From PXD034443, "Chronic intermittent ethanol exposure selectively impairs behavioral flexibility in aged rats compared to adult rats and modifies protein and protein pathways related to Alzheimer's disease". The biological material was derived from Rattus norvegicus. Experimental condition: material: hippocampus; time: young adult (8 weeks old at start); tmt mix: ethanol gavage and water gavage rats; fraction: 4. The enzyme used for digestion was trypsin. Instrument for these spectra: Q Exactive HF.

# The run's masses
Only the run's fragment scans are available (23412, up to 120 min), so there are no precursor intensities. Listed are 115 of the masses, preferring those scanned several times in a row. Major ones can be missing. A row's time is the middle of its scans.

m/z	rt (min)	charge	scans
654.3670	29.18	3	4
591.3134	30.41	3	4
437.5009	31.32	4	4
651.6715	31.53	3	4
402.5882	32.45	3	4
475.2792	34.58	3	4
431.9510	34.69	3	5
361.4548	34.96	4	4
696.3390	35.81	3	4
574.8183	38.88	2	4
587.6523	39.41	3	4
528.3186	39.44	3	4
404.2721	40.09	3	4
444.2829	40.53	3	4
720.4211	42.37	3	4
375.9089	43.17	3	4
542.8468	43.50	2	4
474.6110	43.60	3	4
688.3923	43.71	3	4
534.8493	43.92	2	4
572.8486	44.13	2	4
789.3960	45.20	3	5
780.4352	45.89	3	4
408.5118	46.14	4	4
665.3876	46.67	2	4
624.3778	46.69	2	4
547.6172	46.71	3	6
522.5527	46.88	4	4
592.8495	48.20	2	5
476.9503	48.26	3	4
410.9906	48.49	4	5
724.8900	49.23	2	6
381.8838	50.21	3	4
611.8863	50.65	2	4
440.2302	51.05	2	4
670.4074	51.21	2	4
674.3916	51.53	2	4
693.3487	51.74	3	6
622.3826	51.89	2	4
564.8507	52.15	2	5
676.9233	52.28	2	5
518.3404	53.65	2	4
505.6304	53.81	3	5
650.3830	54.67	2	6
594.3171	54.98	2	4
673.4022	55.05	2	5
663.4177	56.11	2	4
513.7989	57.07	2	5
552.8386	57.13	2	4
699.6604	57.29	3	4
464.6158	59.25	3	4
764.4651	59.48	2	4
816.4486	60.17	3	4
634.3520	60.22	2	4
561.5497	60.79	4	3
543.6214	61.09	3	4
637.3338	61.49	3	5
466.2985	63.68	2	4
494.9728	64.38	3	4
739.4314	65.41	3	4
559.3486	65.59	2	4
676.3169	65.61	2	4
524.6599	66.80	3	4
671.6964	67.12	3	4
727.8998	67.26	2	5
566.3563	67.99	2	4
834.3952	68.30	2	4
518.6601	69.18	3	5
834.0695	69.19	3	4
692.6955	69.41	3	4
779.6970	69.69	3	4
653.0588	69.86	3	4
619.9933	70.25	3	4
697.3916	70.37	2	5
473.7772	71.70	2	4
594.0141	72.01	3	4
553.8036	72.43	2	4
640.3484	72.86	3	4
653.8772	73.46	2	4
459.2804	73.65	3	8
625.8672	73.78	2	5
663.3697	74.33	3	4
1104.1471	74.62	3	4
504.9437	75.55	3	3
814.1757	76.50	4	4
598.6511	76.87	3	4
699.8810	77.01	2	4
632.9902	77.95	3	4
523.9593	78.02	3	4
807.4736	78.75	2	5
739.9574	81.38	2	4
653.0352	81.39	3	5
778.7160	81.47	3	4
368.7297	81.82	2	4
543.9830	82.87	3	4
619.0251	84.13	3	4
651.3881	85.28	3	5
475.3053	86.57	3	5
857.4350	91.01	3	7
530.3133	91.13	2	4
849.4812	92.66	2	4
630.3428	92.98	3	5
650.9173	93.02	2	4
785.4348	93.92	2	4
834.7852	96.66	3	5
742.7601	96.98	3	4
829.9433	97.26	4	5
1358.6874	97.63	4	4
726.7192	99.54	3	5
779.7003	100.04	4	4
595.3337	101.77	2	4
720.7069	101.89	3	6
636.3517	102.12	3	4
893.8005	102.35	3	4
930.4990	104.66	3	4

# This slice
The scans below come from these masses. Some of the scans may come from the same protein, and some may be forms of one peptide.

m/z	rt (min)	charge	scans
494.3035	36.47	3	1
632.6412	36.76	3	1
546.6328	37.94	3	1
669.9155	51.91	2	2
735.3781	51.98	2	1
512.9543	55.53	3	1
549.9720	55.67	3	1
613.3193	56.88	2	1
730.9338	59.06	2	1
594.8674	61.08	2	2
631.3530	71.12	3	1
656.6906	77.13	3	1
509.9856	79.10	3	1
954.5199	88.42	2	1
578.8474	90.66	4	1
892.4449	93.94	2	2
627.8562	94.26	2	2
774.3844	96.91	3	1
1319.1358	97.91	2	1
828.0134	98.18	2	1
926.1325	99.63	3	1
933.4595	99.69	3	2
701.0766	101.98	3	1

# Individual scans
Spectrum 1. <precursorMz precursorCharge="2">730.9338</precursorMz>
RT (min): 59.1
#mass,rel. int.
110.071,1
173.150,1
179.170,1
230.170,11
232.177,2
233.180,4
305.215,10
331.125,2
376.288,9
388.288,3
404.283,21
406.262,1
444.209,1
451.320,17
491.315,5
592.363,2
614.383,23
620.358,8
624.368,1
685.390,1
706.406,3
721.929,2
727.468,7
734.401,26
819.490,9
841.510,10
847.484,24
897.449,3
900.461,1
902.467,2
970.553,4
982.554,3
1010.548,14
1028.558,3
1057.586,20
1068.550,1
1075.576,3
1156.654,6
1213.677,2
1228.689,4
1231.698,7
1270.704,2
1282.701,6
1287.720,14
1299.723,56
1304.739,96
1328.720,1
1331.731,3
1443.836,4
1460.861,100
Peak identities:
* 305.215 = whole tag
* 331.125 = internal SEN
* 376.288 = a1
* 404.283 = b1
* 444.209 = internal SENI
* 451.320 = y1
* 491.315 = b2
* 592.363 = a3
* 614.383 = y2
* 620.358 = b3
* 706.406 = a4
* 721.929 = precursor-H2O++
* 727.468 = y3
* 734.401 = b4
* 819.490 = a5
* 841.510 = y4
* 847.484 = b5
* 970.553 = y5
* 982.554 = a6
* 1010.548 = b6
* 1057.586 = y6
* 1460.861 = precursor
Peptide candidates:
1. (+304.21)-VSENIYK(+304.21), probability 0.99
Source protein: Leucine-rich PPR motif-containing protein, mitochondrial (Lrpprc, Q5SGE0)

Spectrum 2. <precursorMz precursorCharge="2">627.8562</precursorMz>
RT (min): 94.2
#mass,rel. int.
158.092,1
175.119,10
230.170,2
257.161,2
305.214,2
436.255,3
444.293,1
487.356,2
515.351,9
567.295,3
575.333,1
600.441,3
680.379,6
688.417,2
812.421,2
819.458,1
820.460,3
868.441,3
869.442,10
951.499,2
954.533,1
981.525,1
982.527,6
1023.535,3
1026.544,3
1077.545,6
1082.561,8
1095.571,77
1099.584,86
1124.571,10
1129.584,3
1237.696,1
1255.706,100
Peak identities:
* 158.092 = y1-NH3
* 175.119 = y1
* 257.161 = y2-NH3
* 305.214 = whole tag
* 436.255 = b1
* 444.293 = y4
* 567.295 = b2
* 575.333 = y5
* 680.379 = b3
* 688.417 = y6
* 819.458 = y7
* 868.441 = b5
* 981.525 = b6
Peptide candidates:
1. (+304.21)-MMLMGLVR, probability 0.90
Source protein: Peroxiredoxin-like 2A (Prxl2a, Q6AXX6)

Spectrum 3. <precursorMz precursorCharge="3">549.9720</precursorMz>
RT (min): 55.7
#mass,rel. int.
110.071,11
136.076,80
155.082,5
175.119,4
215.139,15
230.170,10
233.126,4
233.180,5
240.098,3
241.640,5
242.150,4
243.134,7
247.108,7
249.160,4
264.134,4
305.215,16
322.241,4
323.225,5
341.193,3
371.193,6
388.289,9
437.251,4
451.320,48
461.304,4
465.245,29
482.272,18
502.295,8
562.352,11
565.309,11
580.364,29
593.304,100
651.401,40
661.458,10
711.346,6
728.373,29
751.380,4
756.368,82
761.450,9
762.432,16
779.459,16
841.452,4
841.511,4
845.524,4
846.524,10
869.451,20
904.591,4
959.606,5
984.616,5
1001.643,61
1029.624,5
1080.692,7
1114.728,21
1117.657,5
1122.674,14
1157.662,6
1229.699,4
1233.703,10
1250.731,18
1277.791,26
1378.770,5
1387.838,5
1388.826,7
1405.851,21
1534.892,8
Peak identities:
* 136.076 = Y immonium
* 242.150 = internal LQ
* 305.215 = whole tag
* 437.251 = a1
* 451.320 = y1
* 465.245 = b1
* 562.352 = y2-H2O
* 565.309 = a2
* 580.364 = y2
* 593.304 = b2
* 651.401 = y3
* 728.373 = a3
* 756.368 = b3
* 761.450 = y4-H2O
* 762.432 = y4-NH3
* 779.459 = y4
* 841.452 = a4
* 869.451 = b4
Peptide candidates:
1. (+304.21)-C(+57.02)QYLQAEK(+304.21), probability 0.99
Source protein: Myosin-9 (Myh9, Q62812)

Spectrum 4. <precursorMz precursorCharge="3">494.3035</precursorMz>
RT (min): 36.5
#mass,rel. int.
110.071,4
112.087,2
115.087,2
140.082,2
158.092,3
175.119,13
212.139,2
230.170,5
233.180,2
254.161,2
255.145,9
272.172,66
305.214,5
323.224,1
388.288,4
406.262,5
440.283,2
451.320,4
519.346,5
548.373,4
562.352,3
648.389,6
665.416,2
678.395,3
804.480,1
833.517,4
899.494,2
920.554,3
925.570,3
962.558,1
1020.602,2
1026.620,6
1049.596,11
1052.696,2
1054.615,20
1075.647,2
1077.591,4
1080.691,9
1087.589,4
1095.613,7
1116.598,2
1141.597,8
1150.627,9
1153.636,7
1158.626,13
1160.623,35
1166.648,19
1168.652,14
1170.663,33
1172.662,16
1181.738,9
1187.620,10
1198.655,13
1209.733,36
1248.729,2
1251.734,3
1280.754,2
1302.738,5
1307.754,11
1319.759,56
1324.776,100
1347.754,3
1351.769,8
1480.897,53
Peak identities:
* 112.087 = R-NH3 immonium
* 158.092 = y1-NH3
* 175.119 = y1
* 254.161 = y2-H2O
* 255.145 = y2-NH3
* 272.172 = y2
* 305.214 = whole tag
* 406.262 = b1
* 519.346 = b2
* 648.389 = b3
* 804.480 = internal LEK(+304.21)E
* 833.517 = y4
* 962.558 = y5
* 1052.696 = a4
* 1075.647 = y6
* 1080.691 = b4
* 1181.738 = a5
* 1209.733 = b5
* 1480.897 = precursor
Peptide candidates:
1. (+304.21)-TLEK(+304.21)EPR, probability 0.99
Source protein: Peroxiredoxin-like 2A (Prxl2a, Q6AXX6)

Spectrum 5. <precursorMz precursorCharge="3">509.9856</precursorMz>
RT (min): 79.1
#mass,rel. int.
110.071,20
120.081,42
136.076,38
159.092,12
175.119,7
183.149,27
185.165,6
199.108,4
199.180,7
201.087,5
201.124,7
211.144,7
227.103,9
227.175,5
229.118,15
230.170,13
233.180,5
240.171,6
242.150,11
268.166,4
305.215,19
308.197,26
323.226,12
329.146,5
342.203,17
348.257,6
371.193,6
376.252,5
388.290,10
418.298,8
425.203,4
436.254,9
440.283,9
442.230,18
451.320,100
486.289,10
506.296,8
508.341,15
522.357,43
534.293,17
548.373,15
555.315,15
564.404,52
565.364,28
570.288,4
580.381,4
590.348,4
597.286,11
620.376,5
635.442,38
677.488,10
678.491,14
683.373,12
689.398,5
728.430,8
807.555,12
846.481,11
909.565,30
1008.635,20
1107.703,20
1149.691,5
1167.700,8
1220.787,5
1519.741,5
Peak identities:
* 242.150 = b2
* 305.215 = whole tag
* 329.146 = internal QEA
* 371.193 = b3
* 425.203 = b4-NH3
* 442.230 = b4
* 451.320 = y1
* 522.357 = y2
* 555.315 = b5
* 635.442 = y3
* 683.373 = b6
Peptide candidates:
1. LQEALQPILAK(+304.21), probability 0.99
Source protein: Regulator of G-protein signaling 14 (Rgs14, O08773)

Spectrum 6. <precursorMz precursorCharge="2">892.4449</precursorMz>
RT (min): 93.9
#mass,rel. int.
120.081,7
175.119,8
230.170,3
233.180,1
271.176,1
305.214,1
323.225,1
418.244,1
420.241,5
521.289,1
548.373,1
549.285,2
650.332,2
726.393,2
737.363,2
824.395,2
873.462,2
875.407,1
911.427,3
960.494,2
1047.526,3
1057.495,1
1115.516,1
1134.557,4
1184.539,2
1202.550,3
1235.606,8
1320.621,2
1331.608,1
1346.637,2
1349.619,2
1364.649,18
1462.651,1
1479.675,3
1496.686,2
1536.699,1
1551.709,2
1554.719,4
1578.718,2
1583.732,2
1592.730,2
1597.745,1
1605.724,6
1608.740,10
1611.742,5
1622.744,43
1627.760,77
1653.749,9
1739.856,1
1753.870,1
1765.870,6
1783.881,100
Peak identities:
* 120.081 = F immonium
* 175.119 = y1
* 271.176 = y2-NH3
* 305.214 = whole tag
* 418.244 = y3-NH3
* 420.241 = b1
* 521.289 = a2
* 549.285 = b2
* 650.332 = b3
* 726.393 = y6
* 737.363 = b4
* 824.395 = b5
* 873.462 = y7
* 911.427 = b6
* 960.494 = y8
* 1047.526 = y9
* 1115.516 = b8
* 1134.557 = y10
* 1184.539 = b9-H2O
* 1202.550 = b9
* 1235.606 = y11
* 1331.608 = b10-H2O
* 1346.637 = y12-H2O
* 1349.619 = b10
* 1364.649 = y12
* 1496.686 = b11
* 1783.881 = precursor
Peptide candidates:
1. (+304.21)-DETSSSFGSFFLR, probability 0.99
Source protein: Leucine-rich PPR motif-containing protein, mitochondrial (Lrpprc, Q5SGE0)

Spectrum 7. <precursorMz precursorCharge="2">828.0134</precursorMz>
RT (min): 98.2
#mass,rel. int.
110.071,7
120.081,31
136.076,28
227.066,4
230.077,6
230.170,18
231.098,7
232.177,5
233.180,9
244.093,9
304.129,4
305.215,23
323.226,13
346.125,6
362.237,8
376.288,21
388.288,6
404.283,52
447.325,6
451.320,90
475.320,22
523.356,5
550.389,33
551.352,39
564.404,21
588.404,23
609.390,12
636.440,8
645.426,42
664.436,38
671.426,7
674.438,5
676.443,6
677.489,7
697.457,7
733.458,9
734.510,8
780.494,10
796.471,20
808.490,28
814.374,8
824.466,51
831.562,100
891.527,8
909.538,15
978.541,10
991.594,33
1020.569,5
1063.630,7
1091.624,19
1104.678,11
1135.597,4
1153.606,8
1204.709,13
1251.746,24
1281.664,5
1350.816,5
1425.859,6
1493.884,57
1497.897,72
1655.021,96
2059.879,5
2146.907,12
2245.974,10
Peak identities:
* 120.081 = F immonium
* 305.215 = whole tag
* 376.288 = a1
* 404.283 = b1
* 451.320 = y1
* 523.356 = a2
* 551.352 = b2
* 564.404 = y2
* 636.440 = a3
* 664.436 = b3
* 677.489 = y3
* 734.510 = y4
* 796.471 = a4
* 824.466 = b4
* 831.562 = y5
* 978.541 = b6
* 991.594 = y6
* 1063.630 = a7
* 1091.624 = b7
* 1104.678 = y7
* 1204.709 = b8
* 1251.746 = y8
* 1655.021 = precursor
Peptide candidates:
1. (+304.21)-VFLC(+57.02)PGLLK(+304.21), probability 0.99
Source protein: Adhesion G protein-coupled receptor L3 (Adgrl3, Q9Z173)

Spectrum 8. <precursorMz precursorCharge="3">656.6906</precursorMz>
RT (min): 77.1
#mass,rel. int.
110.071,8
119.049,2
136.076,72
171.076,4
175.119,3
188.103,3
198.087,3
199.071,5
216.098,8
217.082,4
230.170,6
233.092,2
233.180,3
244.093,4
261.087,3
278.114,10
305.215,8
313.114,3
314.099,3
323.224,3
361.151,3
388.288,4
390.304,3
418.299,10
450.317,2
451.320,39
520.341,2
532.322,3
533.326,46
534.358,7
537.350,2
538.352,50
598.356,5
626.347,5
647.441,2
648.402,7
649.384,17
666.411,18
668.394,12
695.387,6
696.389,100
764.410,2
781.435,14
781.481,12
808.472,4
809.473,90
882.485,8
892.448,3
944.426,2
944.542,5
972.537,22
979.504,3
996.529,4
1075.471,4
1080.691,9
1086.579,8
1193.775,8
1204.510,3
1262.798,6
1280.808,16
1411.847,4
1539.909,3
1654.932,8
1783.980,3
Peak identities:
* 136.076 = Y immonium
* 188.103 = internal NT-CO
* 198.087 = internal NT-H2O
* 199.071 = internal TD-H2O
* 216.098 = internal NT
* 217.082 = internal TD
* 244.093 = internal DQ
* 278.114 = internal YN
* 305.215 = whole tag
* 390.304 = a1
* 418.299 = b1
* 451.320 = y1
* 520.341 = y2-H2O
* 533.326 = b2
* 538.352 = y2
* 648.402 = y3-H2O
* 649.384 = y3-NH3
* 666.411 = y3
* 668.394 = a3
* 696.389 = b3
* 764.410 = y4-NH3
* 781.435 = y4
* 781.481 = a4
* 809.473 = b4
* 882.485 = y5
* 944.542 = a5
* 972.537 = b5
* 979.504 = y6-NH3
* 996.529 = y6
* 1086.579 = b6
Peptide candidates:
1. (+304.21)-IDYIYNTDQSK(+304.21), probability 0.99
Source protein: Adhesion G protein-coupled receptor L3 (Adgrl3, Q9Z173)

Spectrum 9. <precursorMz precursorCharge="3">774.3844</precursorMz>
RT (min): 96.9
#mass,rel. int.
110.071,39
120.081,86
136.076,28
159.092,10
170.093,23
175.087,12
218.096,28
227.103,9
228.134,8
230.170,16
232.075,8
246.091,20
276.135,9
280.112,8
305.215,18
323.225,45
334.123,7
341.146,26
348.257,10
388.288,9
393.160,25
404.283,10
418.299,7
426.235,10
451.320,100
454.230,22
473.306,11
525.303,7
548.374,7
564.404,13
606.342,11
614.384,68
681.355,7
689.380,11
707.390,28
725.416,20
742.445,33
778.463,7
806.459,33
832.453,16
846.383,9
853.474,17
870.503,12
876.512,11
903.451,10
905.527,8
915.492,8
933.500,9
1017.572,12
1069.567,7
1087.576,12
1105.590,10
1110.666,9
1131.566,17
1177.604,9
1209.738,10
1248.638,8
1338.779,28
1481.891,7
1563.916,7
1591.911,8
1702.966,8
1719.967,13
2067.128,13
Peak identities: none
Peptide candidates: unknown

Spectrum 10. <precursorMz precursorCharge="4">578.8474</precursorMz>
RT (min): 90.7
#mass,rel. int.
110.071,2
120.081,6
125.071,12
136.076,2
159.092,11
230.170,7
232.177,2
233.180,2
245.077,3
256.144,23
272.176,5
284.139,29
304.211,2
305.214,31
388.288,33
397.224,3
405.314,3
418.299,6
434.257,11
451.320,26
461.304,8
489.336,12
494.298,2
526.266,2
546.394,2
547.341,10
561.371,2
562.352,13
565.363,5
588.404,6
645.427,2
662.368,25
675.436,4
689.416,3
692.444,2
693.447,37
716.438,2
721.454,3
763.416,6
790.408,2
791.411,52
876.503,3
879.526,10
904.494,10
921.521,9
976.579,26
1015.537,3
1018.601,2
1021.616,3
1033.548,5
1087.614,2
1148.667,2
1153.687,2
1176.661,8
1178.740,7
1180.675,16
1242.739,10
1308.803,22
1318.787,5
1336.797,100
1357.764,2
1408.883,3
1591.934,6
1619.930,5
Peak identities:
* 159.092 = W immonium
* 245.077 = internal DE
* 256.144 = internal PW-CO
* 284.139 = internal PW
* 305.214 = whole tag
* 397.224 = internal PWI
* 434.257 = b1
* 451.320 = y1
* 526.266 = internal PWIE
* 546.394 = internal LK(+304.21)
* 547.341 = b2
* 562.352 = y2-H2O
* 662.368 = b3
* 675.436 = y3-H2O
* 693.447 = y3
* 716.438 = internal K(+304.21)PW
* 763.416 = a4
* 791.411 = b4
* 876.503 = a5
* 879.526 = y4
* 904.494 = b5
* 976.579 = y5
* 1308.803 = a6
* 1318.787 = b6-H2O
* 1336.797 = b6
* 1408.883 = y6
* 1591.934 = a8
* 1619.930 = b8
Peptide candidates:
1. (+304.21)-ELDELK(+304.21)PWIEK(+304.21), probability 0.99
Source protein: U4/U6 small nuclear ribonucleoprotein Prp3 (Prpf3, A0A8I6GK69)

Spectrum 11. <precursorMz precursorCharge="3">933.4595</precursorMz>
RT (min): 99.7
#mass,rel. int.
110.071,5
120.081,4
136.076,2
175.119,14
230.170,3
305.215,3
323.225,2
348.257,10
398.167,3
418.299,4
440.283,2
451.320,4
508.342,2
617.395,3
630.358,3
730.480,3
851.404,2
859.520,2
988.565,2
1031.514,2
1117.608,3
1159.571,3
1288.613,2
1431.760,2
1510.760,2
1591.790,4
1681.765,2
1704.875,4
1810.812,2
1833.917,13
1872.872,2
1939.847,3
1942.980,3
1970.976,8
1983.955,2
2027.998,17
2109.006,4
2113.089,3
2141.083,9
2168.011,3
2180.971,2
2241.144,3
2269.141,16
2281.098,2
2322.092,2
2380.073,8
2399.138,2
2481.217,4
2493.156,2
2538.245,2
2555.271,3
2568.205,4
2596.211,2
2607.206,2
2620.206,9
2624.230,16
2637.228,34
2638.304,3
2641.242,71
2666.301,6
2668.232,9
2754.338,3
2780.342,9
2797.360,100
Peak identities:
* 175.119 = y1
* 305.215 = whole tag
* 418.299 = b1
* 617.395 = b3
* 630.358 = y5
* 730.480 = b4
* 859.520 = b5
* 988.565 = b6
* 1031.514 = y9
* 1117.608 = b7
* 1159.571 = y10
* 1288.613 = y11
* 1510.760 = b10
* 1681.765 = y14
* 1810.812 = y15
* 1939.847 = y16
* 2607.206 = b20-NH3
Peptide candidates:
1. (+304.21)-IAQLEEELEEEQGNTELINDR, carrying a sodium ion in place of a proton (+21.982 Da) at an undetermined site, probability 0.40
Source protein: a variant or close relative of Myosin-9 (Myh9, Q62812), if the peptide is right

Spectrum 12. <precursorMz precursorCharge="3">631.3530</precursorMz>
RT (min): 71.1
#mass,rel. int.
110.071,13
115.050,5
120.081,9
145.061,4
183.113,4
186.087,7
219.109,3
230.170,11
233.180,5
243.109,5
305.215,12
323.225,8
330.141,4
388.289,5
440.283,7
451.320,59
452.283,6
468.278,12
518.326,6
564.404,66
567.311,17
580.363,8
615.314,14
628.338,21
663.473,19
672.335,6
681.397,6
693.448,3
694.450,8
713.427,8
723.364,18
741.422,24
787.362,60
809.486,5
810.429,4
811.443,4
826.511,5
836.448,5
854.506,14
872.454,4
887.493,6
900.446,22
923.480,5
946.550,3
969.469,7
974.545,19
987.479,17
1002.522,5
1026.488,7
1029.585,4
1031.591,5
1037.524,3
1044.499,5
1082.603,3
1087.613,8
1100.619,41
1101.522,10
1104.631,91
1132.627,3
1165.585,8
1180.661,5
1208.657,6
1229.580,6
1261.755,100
Peak identities:
* 243.109 = internal GGQ
* 305.215 = whole tag
* 330.141 = internal SGGQ
* 440.283 = a1
* 451.320 = y1
* 468.278 = b1
* 564.404 = y2
* 615.314 = b2
* 663.473 = y3
* 672.335 = b3
* 723.364 = b4-CH4SO
* 787.362 = b4
* 836.448 = b5-CH4SO
* 872.454 = a5
* 900.446 = b5
* 923.480 = b6-CH4SO
* 969.469 = b6-H2O
* 987.479 = b6
* 1026.488 = b7-H2O
* 1037.524 = b8-CH4SO
* 1044.499 = b7
* 1101.522 = b8
* 1165.585 = b9-CH4SO
* 1229.580 = b9
Peptide candidates:
1. (+304.21)-YM(+15.99)GDLSGGQVLK(+304.21), probability 0.99
Source protein: Heme oxygenase 2 (Hmox2, P23711)

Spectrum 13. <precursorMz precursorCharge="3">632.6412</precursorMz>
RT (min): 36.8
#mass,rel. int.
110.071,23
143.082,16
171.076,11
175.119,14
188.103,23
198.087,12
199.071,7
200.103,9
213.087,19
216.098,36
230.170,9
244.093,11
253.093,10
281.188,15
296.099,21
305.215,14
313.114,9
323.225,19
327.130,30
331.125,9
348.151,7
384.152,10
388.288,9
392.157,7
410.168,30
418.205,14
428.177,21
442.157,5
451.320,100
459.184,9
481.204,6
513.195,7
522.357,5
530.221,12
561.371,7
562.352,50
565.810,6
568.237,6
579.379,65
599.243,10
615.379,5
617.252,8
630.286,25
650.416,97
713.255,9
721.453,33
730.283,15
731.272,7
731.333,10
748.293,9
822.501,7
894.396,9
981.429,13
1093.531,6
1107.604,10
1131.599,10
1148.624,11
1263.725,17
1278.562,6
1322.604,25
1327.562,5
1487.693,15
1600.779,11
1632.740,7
Peak identities:
* 143.082 = internal AA
* 188.103 = a2
* 198.087 = b2-H2O
* 199.071 = b2-NH3
* 200.103 = internal QA
* 213.087 = internal PD
* 216.098 = b2
* 244.093 = internal DQ
* 305.215 = whole tag
* 313.114 = b3-H2O
* 327.130 = internal PDN
* 331.125 = b3
* 428.177 = internal PDNT
* 442.157 = b4-NH3
* 451.320 = y1
* 459.184 = b4
* 513.195 = b5-NH3
* 530.221 = b5
* 561.371 = y2-H2O
* 562.352 = y2-NH3
* 565.810 = y8-H2O++
* 579.379 = y2
* 599.243 = b6-H2O
* 617.252 = b6
* 650.416 = y3
* 721.453 = y4
* 730.283 = b7-H2O
* 731.272 = b7-NH3
* 748.293 = b7
* 822.501 = y5
* 1131.599 = y8-NH3
* 1148.624 = y8
Peptide candidates:
1. NTDQASMPDNTAAQK(+304.21), probability 0.99
Source protein: Myosin-9 (Myh9, Q62812) (or a close relative)

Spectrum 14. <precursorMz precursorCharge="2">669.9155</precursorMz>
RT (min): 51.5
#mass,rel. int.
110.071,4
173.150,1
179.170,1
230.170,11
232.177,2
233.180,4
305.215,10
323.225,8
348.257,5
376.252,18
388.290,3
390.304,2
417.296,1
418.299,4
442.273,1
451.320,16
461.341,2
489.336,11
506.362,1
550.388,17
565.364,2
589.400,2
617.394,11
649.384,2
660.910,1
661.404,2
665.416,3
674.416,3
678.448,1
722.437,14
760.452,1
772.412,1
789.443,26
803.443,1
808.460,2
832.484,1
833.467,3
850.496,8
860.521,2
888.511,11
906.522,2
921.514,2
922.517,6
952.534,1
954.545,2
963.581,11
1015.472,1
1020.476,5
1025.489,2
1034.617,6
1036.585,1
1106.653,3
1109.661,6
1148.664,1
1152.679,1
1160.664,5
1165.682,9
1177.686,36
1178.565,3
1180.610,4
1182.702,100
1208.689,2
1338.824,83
Peak identities:
* 305.215 = whole tag
* 348.257 = a1
* 376.252 = b1
* 451.320 = y1
* 461.341 = a2
* 489.336 = b2
* 550.388 = y2
* 589.400 = a3
* 617.394 = b3
* 660.910 = precursor-H2O++
* 661.404 = precursor-NH3++
* 665.416 = y3
* 674.416 = b4
* 722.437 = y4
* 772.412 = b5-NH3
* 789.443 = b5
* 832.484 = y5-H2O
* 833.467 = y5-NH3
* 850.496 = y5
* 860.521 = a6
* 888.511 = b6
* 963.581 = y6
* 1338.824 = precursor
Peptide candidates:
1. (+304.21)-ALQGDVK(+304.21), probability 0.99
Source protein: Leucine-rich PPR motif-containing protein, mitochondrial (Lrpprc, Q5SGE0)

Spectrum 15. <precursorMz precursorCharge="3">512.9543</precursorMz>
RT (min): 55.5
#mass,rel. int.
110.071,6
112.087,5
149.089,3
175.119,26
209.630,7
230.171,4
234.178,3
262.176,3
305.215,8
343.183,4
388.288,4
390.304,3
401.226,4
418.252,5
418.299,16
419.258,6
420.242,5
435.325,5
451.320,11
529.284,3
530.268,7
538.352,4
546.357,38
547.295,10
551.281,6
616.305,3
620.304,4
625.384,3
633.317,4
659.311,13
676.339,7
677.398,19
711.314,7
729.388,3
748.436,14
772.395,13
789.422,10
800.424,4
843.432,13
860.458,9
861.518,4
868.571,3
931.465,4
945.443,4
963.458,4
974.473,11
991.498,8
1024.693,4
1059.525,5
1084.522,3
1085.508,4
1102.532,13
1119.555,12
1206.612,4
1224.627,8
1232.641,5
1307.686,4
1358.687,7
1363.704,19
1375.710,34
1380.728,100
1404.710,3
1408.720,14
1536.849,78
Peak identities:
* 112.087 = R-NH3 immonium
* 175.119 = y1
* 209.630 = y3++
* 305.215 = whole tag
* 390.304 = a1
* 401.226 = y3-NH3
* 418.252 = y3
* 418.299 = b1
* 529.284 = y4-H2O
* 530.268 = y4-NH3
* 546.357 = b2
* 547.295 = y4
* 551.281 = y9-H2O++
* 659.311 = y5-NH3
* 676.339 = y5
* 677.398 = b3
* 748.436 = b4
* 772.395 = y6-NH3
* 789.422 = y6
* 843.432 = y7-NH3
* 860.458 = y7
* 861.518 = b5
* 974.473 = y8-NH3
* 991.498 = y8
* 1102.532 = y9-NH3
* 1119.555 = y9
* 1536.849 = precursor
Peptide candidates:
1. (+304.21)-LQMALEESRR, probability 0.99
Source protein: Epsin-2 (Epn2, Q9Z1Z3)

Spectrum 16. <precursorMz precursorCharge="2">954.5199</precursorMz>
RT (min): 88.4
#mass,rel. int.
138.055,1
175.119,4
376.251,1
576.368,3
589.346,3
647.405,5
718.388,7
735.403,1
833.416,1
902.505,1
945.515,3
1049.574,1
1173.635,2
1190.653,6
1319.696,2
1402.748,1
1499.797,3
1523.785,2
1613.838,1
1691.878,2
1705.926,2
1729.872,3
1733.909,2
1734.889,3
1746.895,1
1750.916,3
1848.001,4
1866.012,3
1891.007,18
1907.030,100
Peak identities:
* 175.119 = y1
* 376.251 = b1
* 589.346 = y5
* 718.388 = y6
* 735.403 = b4
* 833.416 = y7
* 945.515 = precursor-H2O++
* 1173.635 = y10
* 1190.653 = b8
* 1319.696 = b9
* 1523.785 = b11
* 1705.926 = a13
* 1733.909 = b13
Peptide candidates:
1. (+304.21)-AVMEALRDEGFPIR, probability 0.99
Source protein: Leucine-rich PPR motif-containing protein, mitochondrial (Lrpprc, Q5SGE0)

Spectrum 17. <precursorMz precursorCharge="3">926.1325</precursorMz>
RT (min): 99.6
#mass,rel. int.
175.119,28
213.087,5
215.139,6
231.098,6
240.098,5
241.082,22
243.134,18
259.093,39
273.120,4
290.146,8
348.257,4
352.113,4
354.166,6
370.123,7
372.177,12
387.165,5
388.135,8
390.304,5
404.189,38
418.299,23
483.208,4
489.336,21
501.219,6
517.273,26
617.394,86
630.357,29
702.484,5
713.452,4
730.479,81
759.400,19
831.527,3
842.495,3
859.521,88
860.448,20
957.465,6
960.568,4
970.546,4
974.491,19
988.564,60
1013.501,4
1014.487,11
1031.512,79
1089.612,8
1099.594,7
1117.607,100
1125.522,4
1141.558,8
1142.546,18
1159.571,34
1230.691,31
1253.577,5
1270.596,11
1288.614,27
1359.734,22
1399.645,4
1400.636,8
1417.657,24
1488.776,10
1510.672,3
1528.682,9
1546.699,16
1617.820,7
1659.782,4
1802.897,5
Peak identities:
* 175.119 = y1
* 213.087 = internal TE-H2O
* 215.139 = internal LE-CO
* 231.098 = internal TE
* 241.082 = internal EE-H2O
* 243.134 = internal LE
* 259.093 = internal EE
* 273.120 = y2-NH3
* 290.146 = y2
* 354.166 = internal LEE-H2O
* 370.123 = internal EEE-H2O
* 372.177 = internal LEE
* 387.165 = y3-NH3
* 388.135 = internal EEE
* 390.304 = a1
* 404.189 = y3
* 418.299 = b1
* 489.336 = b2
* 501.219 = internal LEEE
* 517.273 = y4
* 617.394 = b3
* 630.357 = y5
* 702.484 = a4
* 713.452 = b4-NH3
* 730.479 = b4
* 759.400 = y6
* 831.527 = a5
* 842.495 = b5-NH3
* 859.521 = b5
* 860.448 = y7
* 957.465 = y8-NH3
* 960.568 = a6
* 970.546 = b6-H2O
* 974.491 = y8
* 988.564 = b6
* 1013.501 = y9-H2O
* 1014.487 = y9-NH3
* 1031.512 = y9
* 1089.612 = a7
* 1099.594 = b7-H2O
* 1117.607 = b7
* 1141.558 = y10-H2O
* 1142.546 = y10-NH3
* 1159.571 = y10
* 1230.691 = b8
* 1270.596 = y11-H2O
* 1288.614 = y11
* 1359.734 = b9
* 1399.645 = y12-H2O
* 1400.636 = y12-NH3
* 1417.657 = y12
* 1488.776 = b10
* 1528.682 = y13-H2O
* 1546.699 = y13
* 1617.820 = b11
* 1659.782 = y14
* 1802.897 = b13
Peptide candidates:
1. (+304.21)-IAQLEEELEEEQGNTELINDR, probability 0.99
Source protein: a variant or close relative of Myosin-9 (Myh9, Q62812)

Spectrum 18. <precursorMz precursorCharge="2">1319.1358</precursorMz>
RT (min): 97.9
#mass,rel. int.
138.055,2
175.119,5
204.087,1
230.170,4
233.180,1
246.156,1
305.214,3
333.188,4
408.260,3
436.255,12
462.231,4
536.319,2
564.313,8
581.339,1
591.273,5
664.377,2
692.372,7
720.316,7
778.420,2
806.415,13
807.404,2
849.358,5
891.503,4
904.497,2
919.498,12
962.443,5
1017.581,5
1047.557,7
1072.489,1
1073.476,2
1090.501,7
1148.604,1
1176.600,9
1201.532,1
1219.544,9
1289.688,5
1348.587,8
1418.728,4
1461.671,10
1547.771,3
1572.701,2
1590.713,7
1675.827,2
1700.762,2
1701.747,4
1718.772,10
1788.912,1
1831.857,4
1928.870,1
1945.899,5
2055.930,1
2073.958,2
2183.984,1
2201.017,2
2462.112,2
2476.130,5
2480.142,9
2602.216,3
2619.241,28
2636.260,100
Peak identities:
* 175.119 = y1
* 246.156 = y2
* 305.214 = whole tag
* 333.188 = y3
* 408.260 = a1
* 436.255 = b1
* 462.231 = y4
* 536.319 = a2
* 564.313 = b2
* 591.273 = y5
* 664.377 = a3
* 692.372 = b3
* 720.316 = y6
* 778.420 = a4
* 806.415 = b4
* 849.358 = y7
* 891.503 = a5
* 919.498 = b5
* 962.443 = y8
* 1047.557 = b6
* 1072.489 = y9-H2O
* 1073.476 = y9-NH3
* 1090.501 = y9
* 1148.604 = a7
* 1176.600 = b7
* 1201.532 = y10-H2O
* 1219.544 = y10
* 1289.688 = b8
* 1348.587 = y11
* 1418.728 = b9
* 1461.671 = y12
* 1547.771 = b10
* 1572.701 = y13-H2O
* 1590.713 = y13
* 1675.827 = b11
* 1700.762 = y14-H2O
* 1701.747 = y14-NH3
* 1718.772 = y14
* 1788.912 = b12
* 1831.857 = y15
* 1928.870 = y16-NH3
* 1945.899 = y16
* 2055.930 = y17-H2O
* 2073.958 = y17
Peptide candidates:
1. (+304.21)-MQQNIQELEEQLEEEESAR, probability 0.99
Source protein: Myosin-9 (Myh9, Q62812)

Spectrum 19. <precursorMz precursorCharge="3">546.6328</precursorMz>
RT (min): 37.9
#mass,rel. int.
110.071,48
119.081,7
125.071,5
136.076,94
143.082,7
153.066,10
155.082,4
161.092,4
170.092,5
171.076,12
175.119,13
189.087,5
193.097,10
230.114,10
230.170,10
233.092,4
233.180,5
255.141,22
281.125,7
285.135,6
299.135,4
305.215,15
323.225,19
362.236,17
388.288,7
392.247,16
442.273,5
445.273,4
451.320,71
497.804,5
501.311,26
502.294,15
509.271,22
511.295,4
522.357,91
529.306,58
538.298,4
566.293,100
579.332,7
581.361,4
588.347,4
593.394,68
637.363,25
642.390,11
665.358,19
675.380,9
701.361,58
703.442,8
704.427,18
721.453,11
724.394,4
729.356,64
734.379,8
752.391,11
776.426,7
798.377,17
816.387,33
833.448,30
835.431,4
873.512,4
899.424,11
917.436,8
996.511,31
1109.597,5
Peak identities:
* 136.076 = Y immonium
* 143.082 = internal AA
* 161.092 = internal ST-CO
* 171.076 = internal ST-H2O
* 189.087 = internal ST
* 230.114 = internal TQ
* 305.215 = whole tag
* 362.236 = b1
* 445.273 = b2-CH4SO
* 451.320 = y1
* 502.294 = b3-CH4SO
* 509.271 = b2
* 522.357 = y2
* 538.298 = a3
* 566.293 = b3
* 593.394 = y3
* 665.358 = b4-CH4SO
* 701.361 = a4
* 703.442 = y4-H2O
* 704.427 = y4-NH3
* 721.453 = y4
* 729.356 = b4
* 752.391 = b5-CH4SO
* 798.377 = b5-H2O
* 816.387 = b5
* 899.424 = b6-H2O
* 917.436 = b6
Peptide candidates:
1. (+304.21)-GM(+15.99)GYSTQAAK(+304.21), probability 0.99
Source protein: Negative regulator of ubiquitin-like proteins 1 (Nub1, A0ABK0LZ87)

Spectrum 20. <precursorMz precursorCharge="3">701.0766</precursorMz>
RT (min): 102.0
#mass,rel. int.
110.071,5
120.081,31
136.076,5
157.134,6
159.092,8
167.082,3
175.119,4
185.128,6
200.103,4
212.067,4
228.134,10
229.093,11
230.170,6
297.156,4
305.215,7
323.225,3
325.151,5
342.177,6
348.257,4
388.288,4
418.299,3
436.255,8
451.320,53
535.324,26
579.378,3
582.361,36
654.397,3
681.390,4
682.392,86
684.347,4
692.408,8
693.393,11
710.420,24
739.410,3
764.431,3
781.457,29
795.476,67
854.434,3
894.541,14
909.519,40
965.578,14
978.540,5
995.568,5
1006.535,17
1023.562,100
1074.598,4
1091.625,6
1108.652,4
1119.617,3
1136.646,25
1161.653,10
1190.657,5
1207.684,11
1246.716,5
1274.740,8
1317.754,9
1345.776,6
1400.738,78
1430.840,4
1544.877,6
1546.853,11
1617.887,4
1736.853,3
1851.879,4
Peak identities:
* 120.081 = F immonium
* 157.134 = internal IA-CO
* 185.128 = internal IA
* 200.103 = internal AQ
* 228.134 = internal IN
* 229.093 = internal NN
* 305.215 = whole tag
* 342.177 = internal INN
* 436.255 = b1
* 451.320 = y1
* 535.324 = b2
* 582.361 = y2
* 654.397 = a3
* 682.392 = b3
* 692.408 = y3-H2O
* 693.393 = y3-NH3
* 710.420 = y3
* 764.431 = y4-NH3
* 781.457 = y4
* 795.476 = b4
* 894.541 = y5
* 909.519 = b5
* 965.578 = y6
* 995.568 = a6
* 1006.535 = b6-NH3
* 1023.562 = b6
* 1108.652 = a7
* 1119.617 = b7-NH3
* 1136.646 = b7
* 1190.657 = b8-NH3
* 1207.684 = b8
Peptide candidates:
1. (+304.21)-MVFINNIALAQMK(+304.21), probability 0.99
Source protein: Leucine-rich PPR motif-containing protein, mitochondrial (Lrpprc, Q5SGE0)

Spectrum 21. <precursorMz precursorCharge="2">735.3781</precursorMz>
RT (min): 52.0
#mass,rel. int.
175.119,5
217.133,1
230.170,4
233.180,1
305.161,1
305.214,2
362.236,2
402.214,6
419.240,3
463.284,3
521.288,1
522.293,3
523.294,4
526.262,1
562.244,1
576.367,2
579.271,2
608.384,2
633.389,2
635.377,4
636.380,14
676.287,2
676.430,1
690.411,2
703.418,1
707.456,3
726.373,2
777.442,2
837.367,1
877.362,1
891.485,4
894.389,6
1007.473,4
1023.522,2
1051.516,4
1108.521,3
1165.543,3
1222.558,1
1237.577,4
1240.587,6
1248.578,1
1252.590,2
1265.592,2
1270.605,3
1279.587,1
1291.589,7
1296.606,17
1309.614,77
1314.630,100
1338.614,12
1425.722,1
Peak identities:
* 175.119 = y1
* 305.161 = y2-NH3
* 305.214 = whole tag
* 362.236 = b1
* 402.214 = y3-NH3
* 419.240 = y3
* 463.284 = b2
* 562.244 = y4-NH3
* 576.367 = b3
* 579.271 = y4
* 633.389 = b4
* 676.287 = y5-NH3
* 690.411 = b5
* 726.373 = precursor-H2O++
* 777.442 = b6
* 837.367 = y7
* 877.362 = y8-NH3
* 891.485 = b7
* 894.389 = y8
* 1007.473 = y9
* 1023.522 = a8
* 1051.516 = b8
* 1108.521 = y10
Peptide candidates:
1. (+304.21)-GTLGGSNC(+57.02)PFR, probability 0.99
Source protein: Heme oxygenase 2 (Hmox2, P23711)

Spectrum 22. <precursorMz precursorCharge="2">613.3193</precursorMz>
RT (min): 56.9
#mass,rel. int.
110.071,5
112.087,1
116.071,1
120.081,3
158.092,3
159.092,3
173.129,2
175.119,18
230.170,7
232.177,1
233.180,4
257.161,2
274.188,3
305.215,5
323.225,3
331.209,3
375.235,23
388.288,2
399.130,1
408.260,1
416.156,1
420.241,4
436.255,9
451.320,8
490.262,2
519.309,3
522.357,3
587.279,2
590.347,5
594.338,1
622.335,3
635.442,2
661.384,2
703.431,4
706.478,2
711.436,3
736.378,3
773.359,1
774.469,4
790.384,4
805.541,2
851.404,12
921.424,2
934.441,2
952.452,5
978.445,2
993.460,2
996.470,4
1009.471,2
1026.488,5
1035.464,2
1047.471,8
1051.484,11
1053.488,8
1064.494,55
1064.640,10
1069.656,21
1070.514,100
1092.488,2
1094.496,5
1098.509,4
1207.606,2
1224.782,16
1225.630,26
Peak identities:
* 112.087 = R-NH3 immonium
* 158.092 = y1-NH3
* 159.092 = W immonium
* 175.119 = y1
* 257.161 = y2-NH3
* 274.188 = y2
* 305.215 = whole tag
* 375.235 = y3
* 408.260 = a1
* 416.156 = internal WND
* 436.255 = b1
* 490.262 = y4
* 587.279 = y5-NH3
* 594.338 = a2
* 622.335 = b2
* 736.378 = b3
* 773.359 = y6-NH3
* 790.384 = y6
* 851.404 = b4
* 934.441 = b5-H2O
* 952.452 = b5
* 1225.630 = precursor
Peptide candidates:
1. (+304.21)-MWNDTVR, probability 0.99
Source protein: Adhesion G protein-coupled receptor L3 (Adgrl3, Q9Z173) (or a close relative)

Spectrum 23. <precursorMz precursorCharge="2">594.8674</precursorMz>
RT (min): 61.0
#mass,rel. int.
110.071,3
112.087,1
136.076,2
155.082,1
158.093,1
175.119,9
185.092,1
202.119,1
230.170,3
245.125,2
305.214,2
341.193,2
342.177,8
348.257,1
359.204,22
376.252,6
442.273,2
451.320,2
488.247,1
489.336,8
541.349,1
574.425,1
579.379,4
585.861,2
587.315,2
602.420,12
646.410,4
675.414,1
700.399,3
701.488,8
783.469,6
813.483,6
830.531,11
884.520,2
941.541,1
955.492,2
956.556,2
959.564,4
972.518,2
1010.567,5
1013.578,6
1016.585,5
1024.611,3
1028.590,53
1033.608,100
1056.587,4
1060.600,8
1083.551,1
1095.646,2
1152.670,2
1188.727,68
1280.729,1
Peak identities:
* 112.087 = R-NH3 immonium
* 158.093 = y1-NH3
* 175.119 = y1
* 245.125 = y2-NH3
* 305.214 = whole tag
* 341.193 = y3-H2O
* 342.177 = y3-NH3
* 348.257 = a1
* 359.204 = y3
* 376.252 = b1
* 488.247 = y4
* 489.336 = b2
* 574.425 = a3
* 585.861 = precursor-H2O++
* 587.315 = y5
* 602.420 = b3
* 700.399 = y6
* 701.488 = b4
* 813.483 = y7
* 830.531 = b5
* 1188.727 = precursor
Peptide candidates:
1. (+304.21)-ALIVEPSR, probability 0.99
Source protein: ATP-dependent RNA helicase DDX1 (Ddx1, Q641Y8)

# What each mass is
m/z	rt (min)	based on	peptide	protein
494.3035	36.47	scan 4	(+304.21)-TLEK(+304.21)EPR	Prxl2a
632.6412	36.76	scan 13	NTDQASMPDNTAAQK(+304.21)	Myh9 (or a close relative)
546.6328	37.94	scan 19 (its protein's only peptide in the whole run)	(+304.21)-GM(+15.99)GYSTQAAK(+304.21)	Nub1 (rests on one peptide)
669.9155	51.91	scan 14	(+304.21)-ALQGDVK(+304.21)	Lrpprc
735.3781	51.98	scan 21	(+304.21)-GTLGGSNC(+57.02)PFR	Hmox2
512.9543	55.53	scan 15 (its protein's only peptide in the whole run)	(+304.21)-LQMALEESRR	Epn2 (rests on one peptide)
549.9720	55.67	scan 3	(+304.21)-C(+57.02)QYLQAEK(+304.21)	Myh9
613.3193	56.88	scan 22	(+304.21)-MWNDTVR	Adgrl3 (or a close relative)
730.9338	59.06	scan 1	(+304.21)-VSENIYK(+304.21)	Lrpprc
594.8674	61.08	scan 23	(+304.21)-ALIVEPSR	Ddx1
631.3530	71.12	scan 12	(+304.21)-YM(+15.99)GDLSGGQVLK(+304.21)	Hmox2
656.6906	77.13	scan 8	(+304.21)-IDYIYNTDQSK(+304.21)	Adgrl3
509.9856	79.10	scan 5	LQEALQPILAK(+304.21)	Rgs14
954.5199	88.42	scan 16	(+304.21)-AVMEALRDEGFPIR	Lrpprc
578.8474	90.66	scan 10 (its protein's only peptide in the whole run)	(+304.21)-ELDELK(+304.21)PWIEK(+304.21)	Prpf3 (rests on one peptide)
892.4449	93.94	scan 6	(+304.21)-DETSSSFGSFFLR	Lrpprc
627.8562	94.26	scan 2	(+304.21)-MMLMGLVR	Prxl2a
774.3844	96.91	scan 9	no label	-
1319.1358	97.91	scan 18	(+304.21)-MQQNIQELEEQLEEEESAR	Myh9
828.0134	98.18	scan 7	(+304.21)-VFLC(+57.02)PGLLK(+304.21)	Adgrl3
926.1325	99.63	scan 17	(+304.21)-IAQLEEELEEEQGNTELINDR	a variant or close relative of Myh9
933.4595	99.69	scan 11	(+304.21)-IAQLEEELEEEQGNTELINDR with a sodium ion in place of a proton (+21.982 Da); the site is not settled (only a guess)	a variant or close relative of Myh9, if the peptide is right
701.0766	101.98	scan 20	(+304.21)-MVFINNIALAQMK(+304.21)	Lrpprc

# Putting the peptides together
- Scans 1, 6, 14, 16 and 20: 5 peptides of Leucine-rich PPR motif-containing protein, mitochondrial (Lrpprc, Q5SGE0). These scans cover residues 365-377, 424-437, 617-623, 1149-1155 and 1175-1187 of its 1392 residues.
- Scans 2 and 4: 2 peptides of Peroxiredoxin-like 2A (Prxl2a, Q6AXX6). These scans cover residues 56-62 and 148-155 of its 229 residues.
- Scans 3, 13, 17 and 18: 4 peptides of Myosin-9 (Myh9, Q62812) or of its close relatives. Scan 11 may belong here too.
- Scans 7, 8 and 22: 3 peptides of Adhesion G protein-coupled receptor L3 (Adgrl3, Q9Z173). These scans cover residues 200-208, 407-417 and 1244-1250 of its 1550 residues. 1 of the peptides could also come from a close relative.
- Scans 12 and 21: 2 peptides of Heme oxygenase 2 (Hmox2, P23711). These scans cover residues 156-167 and 274-284 of its 315 residues.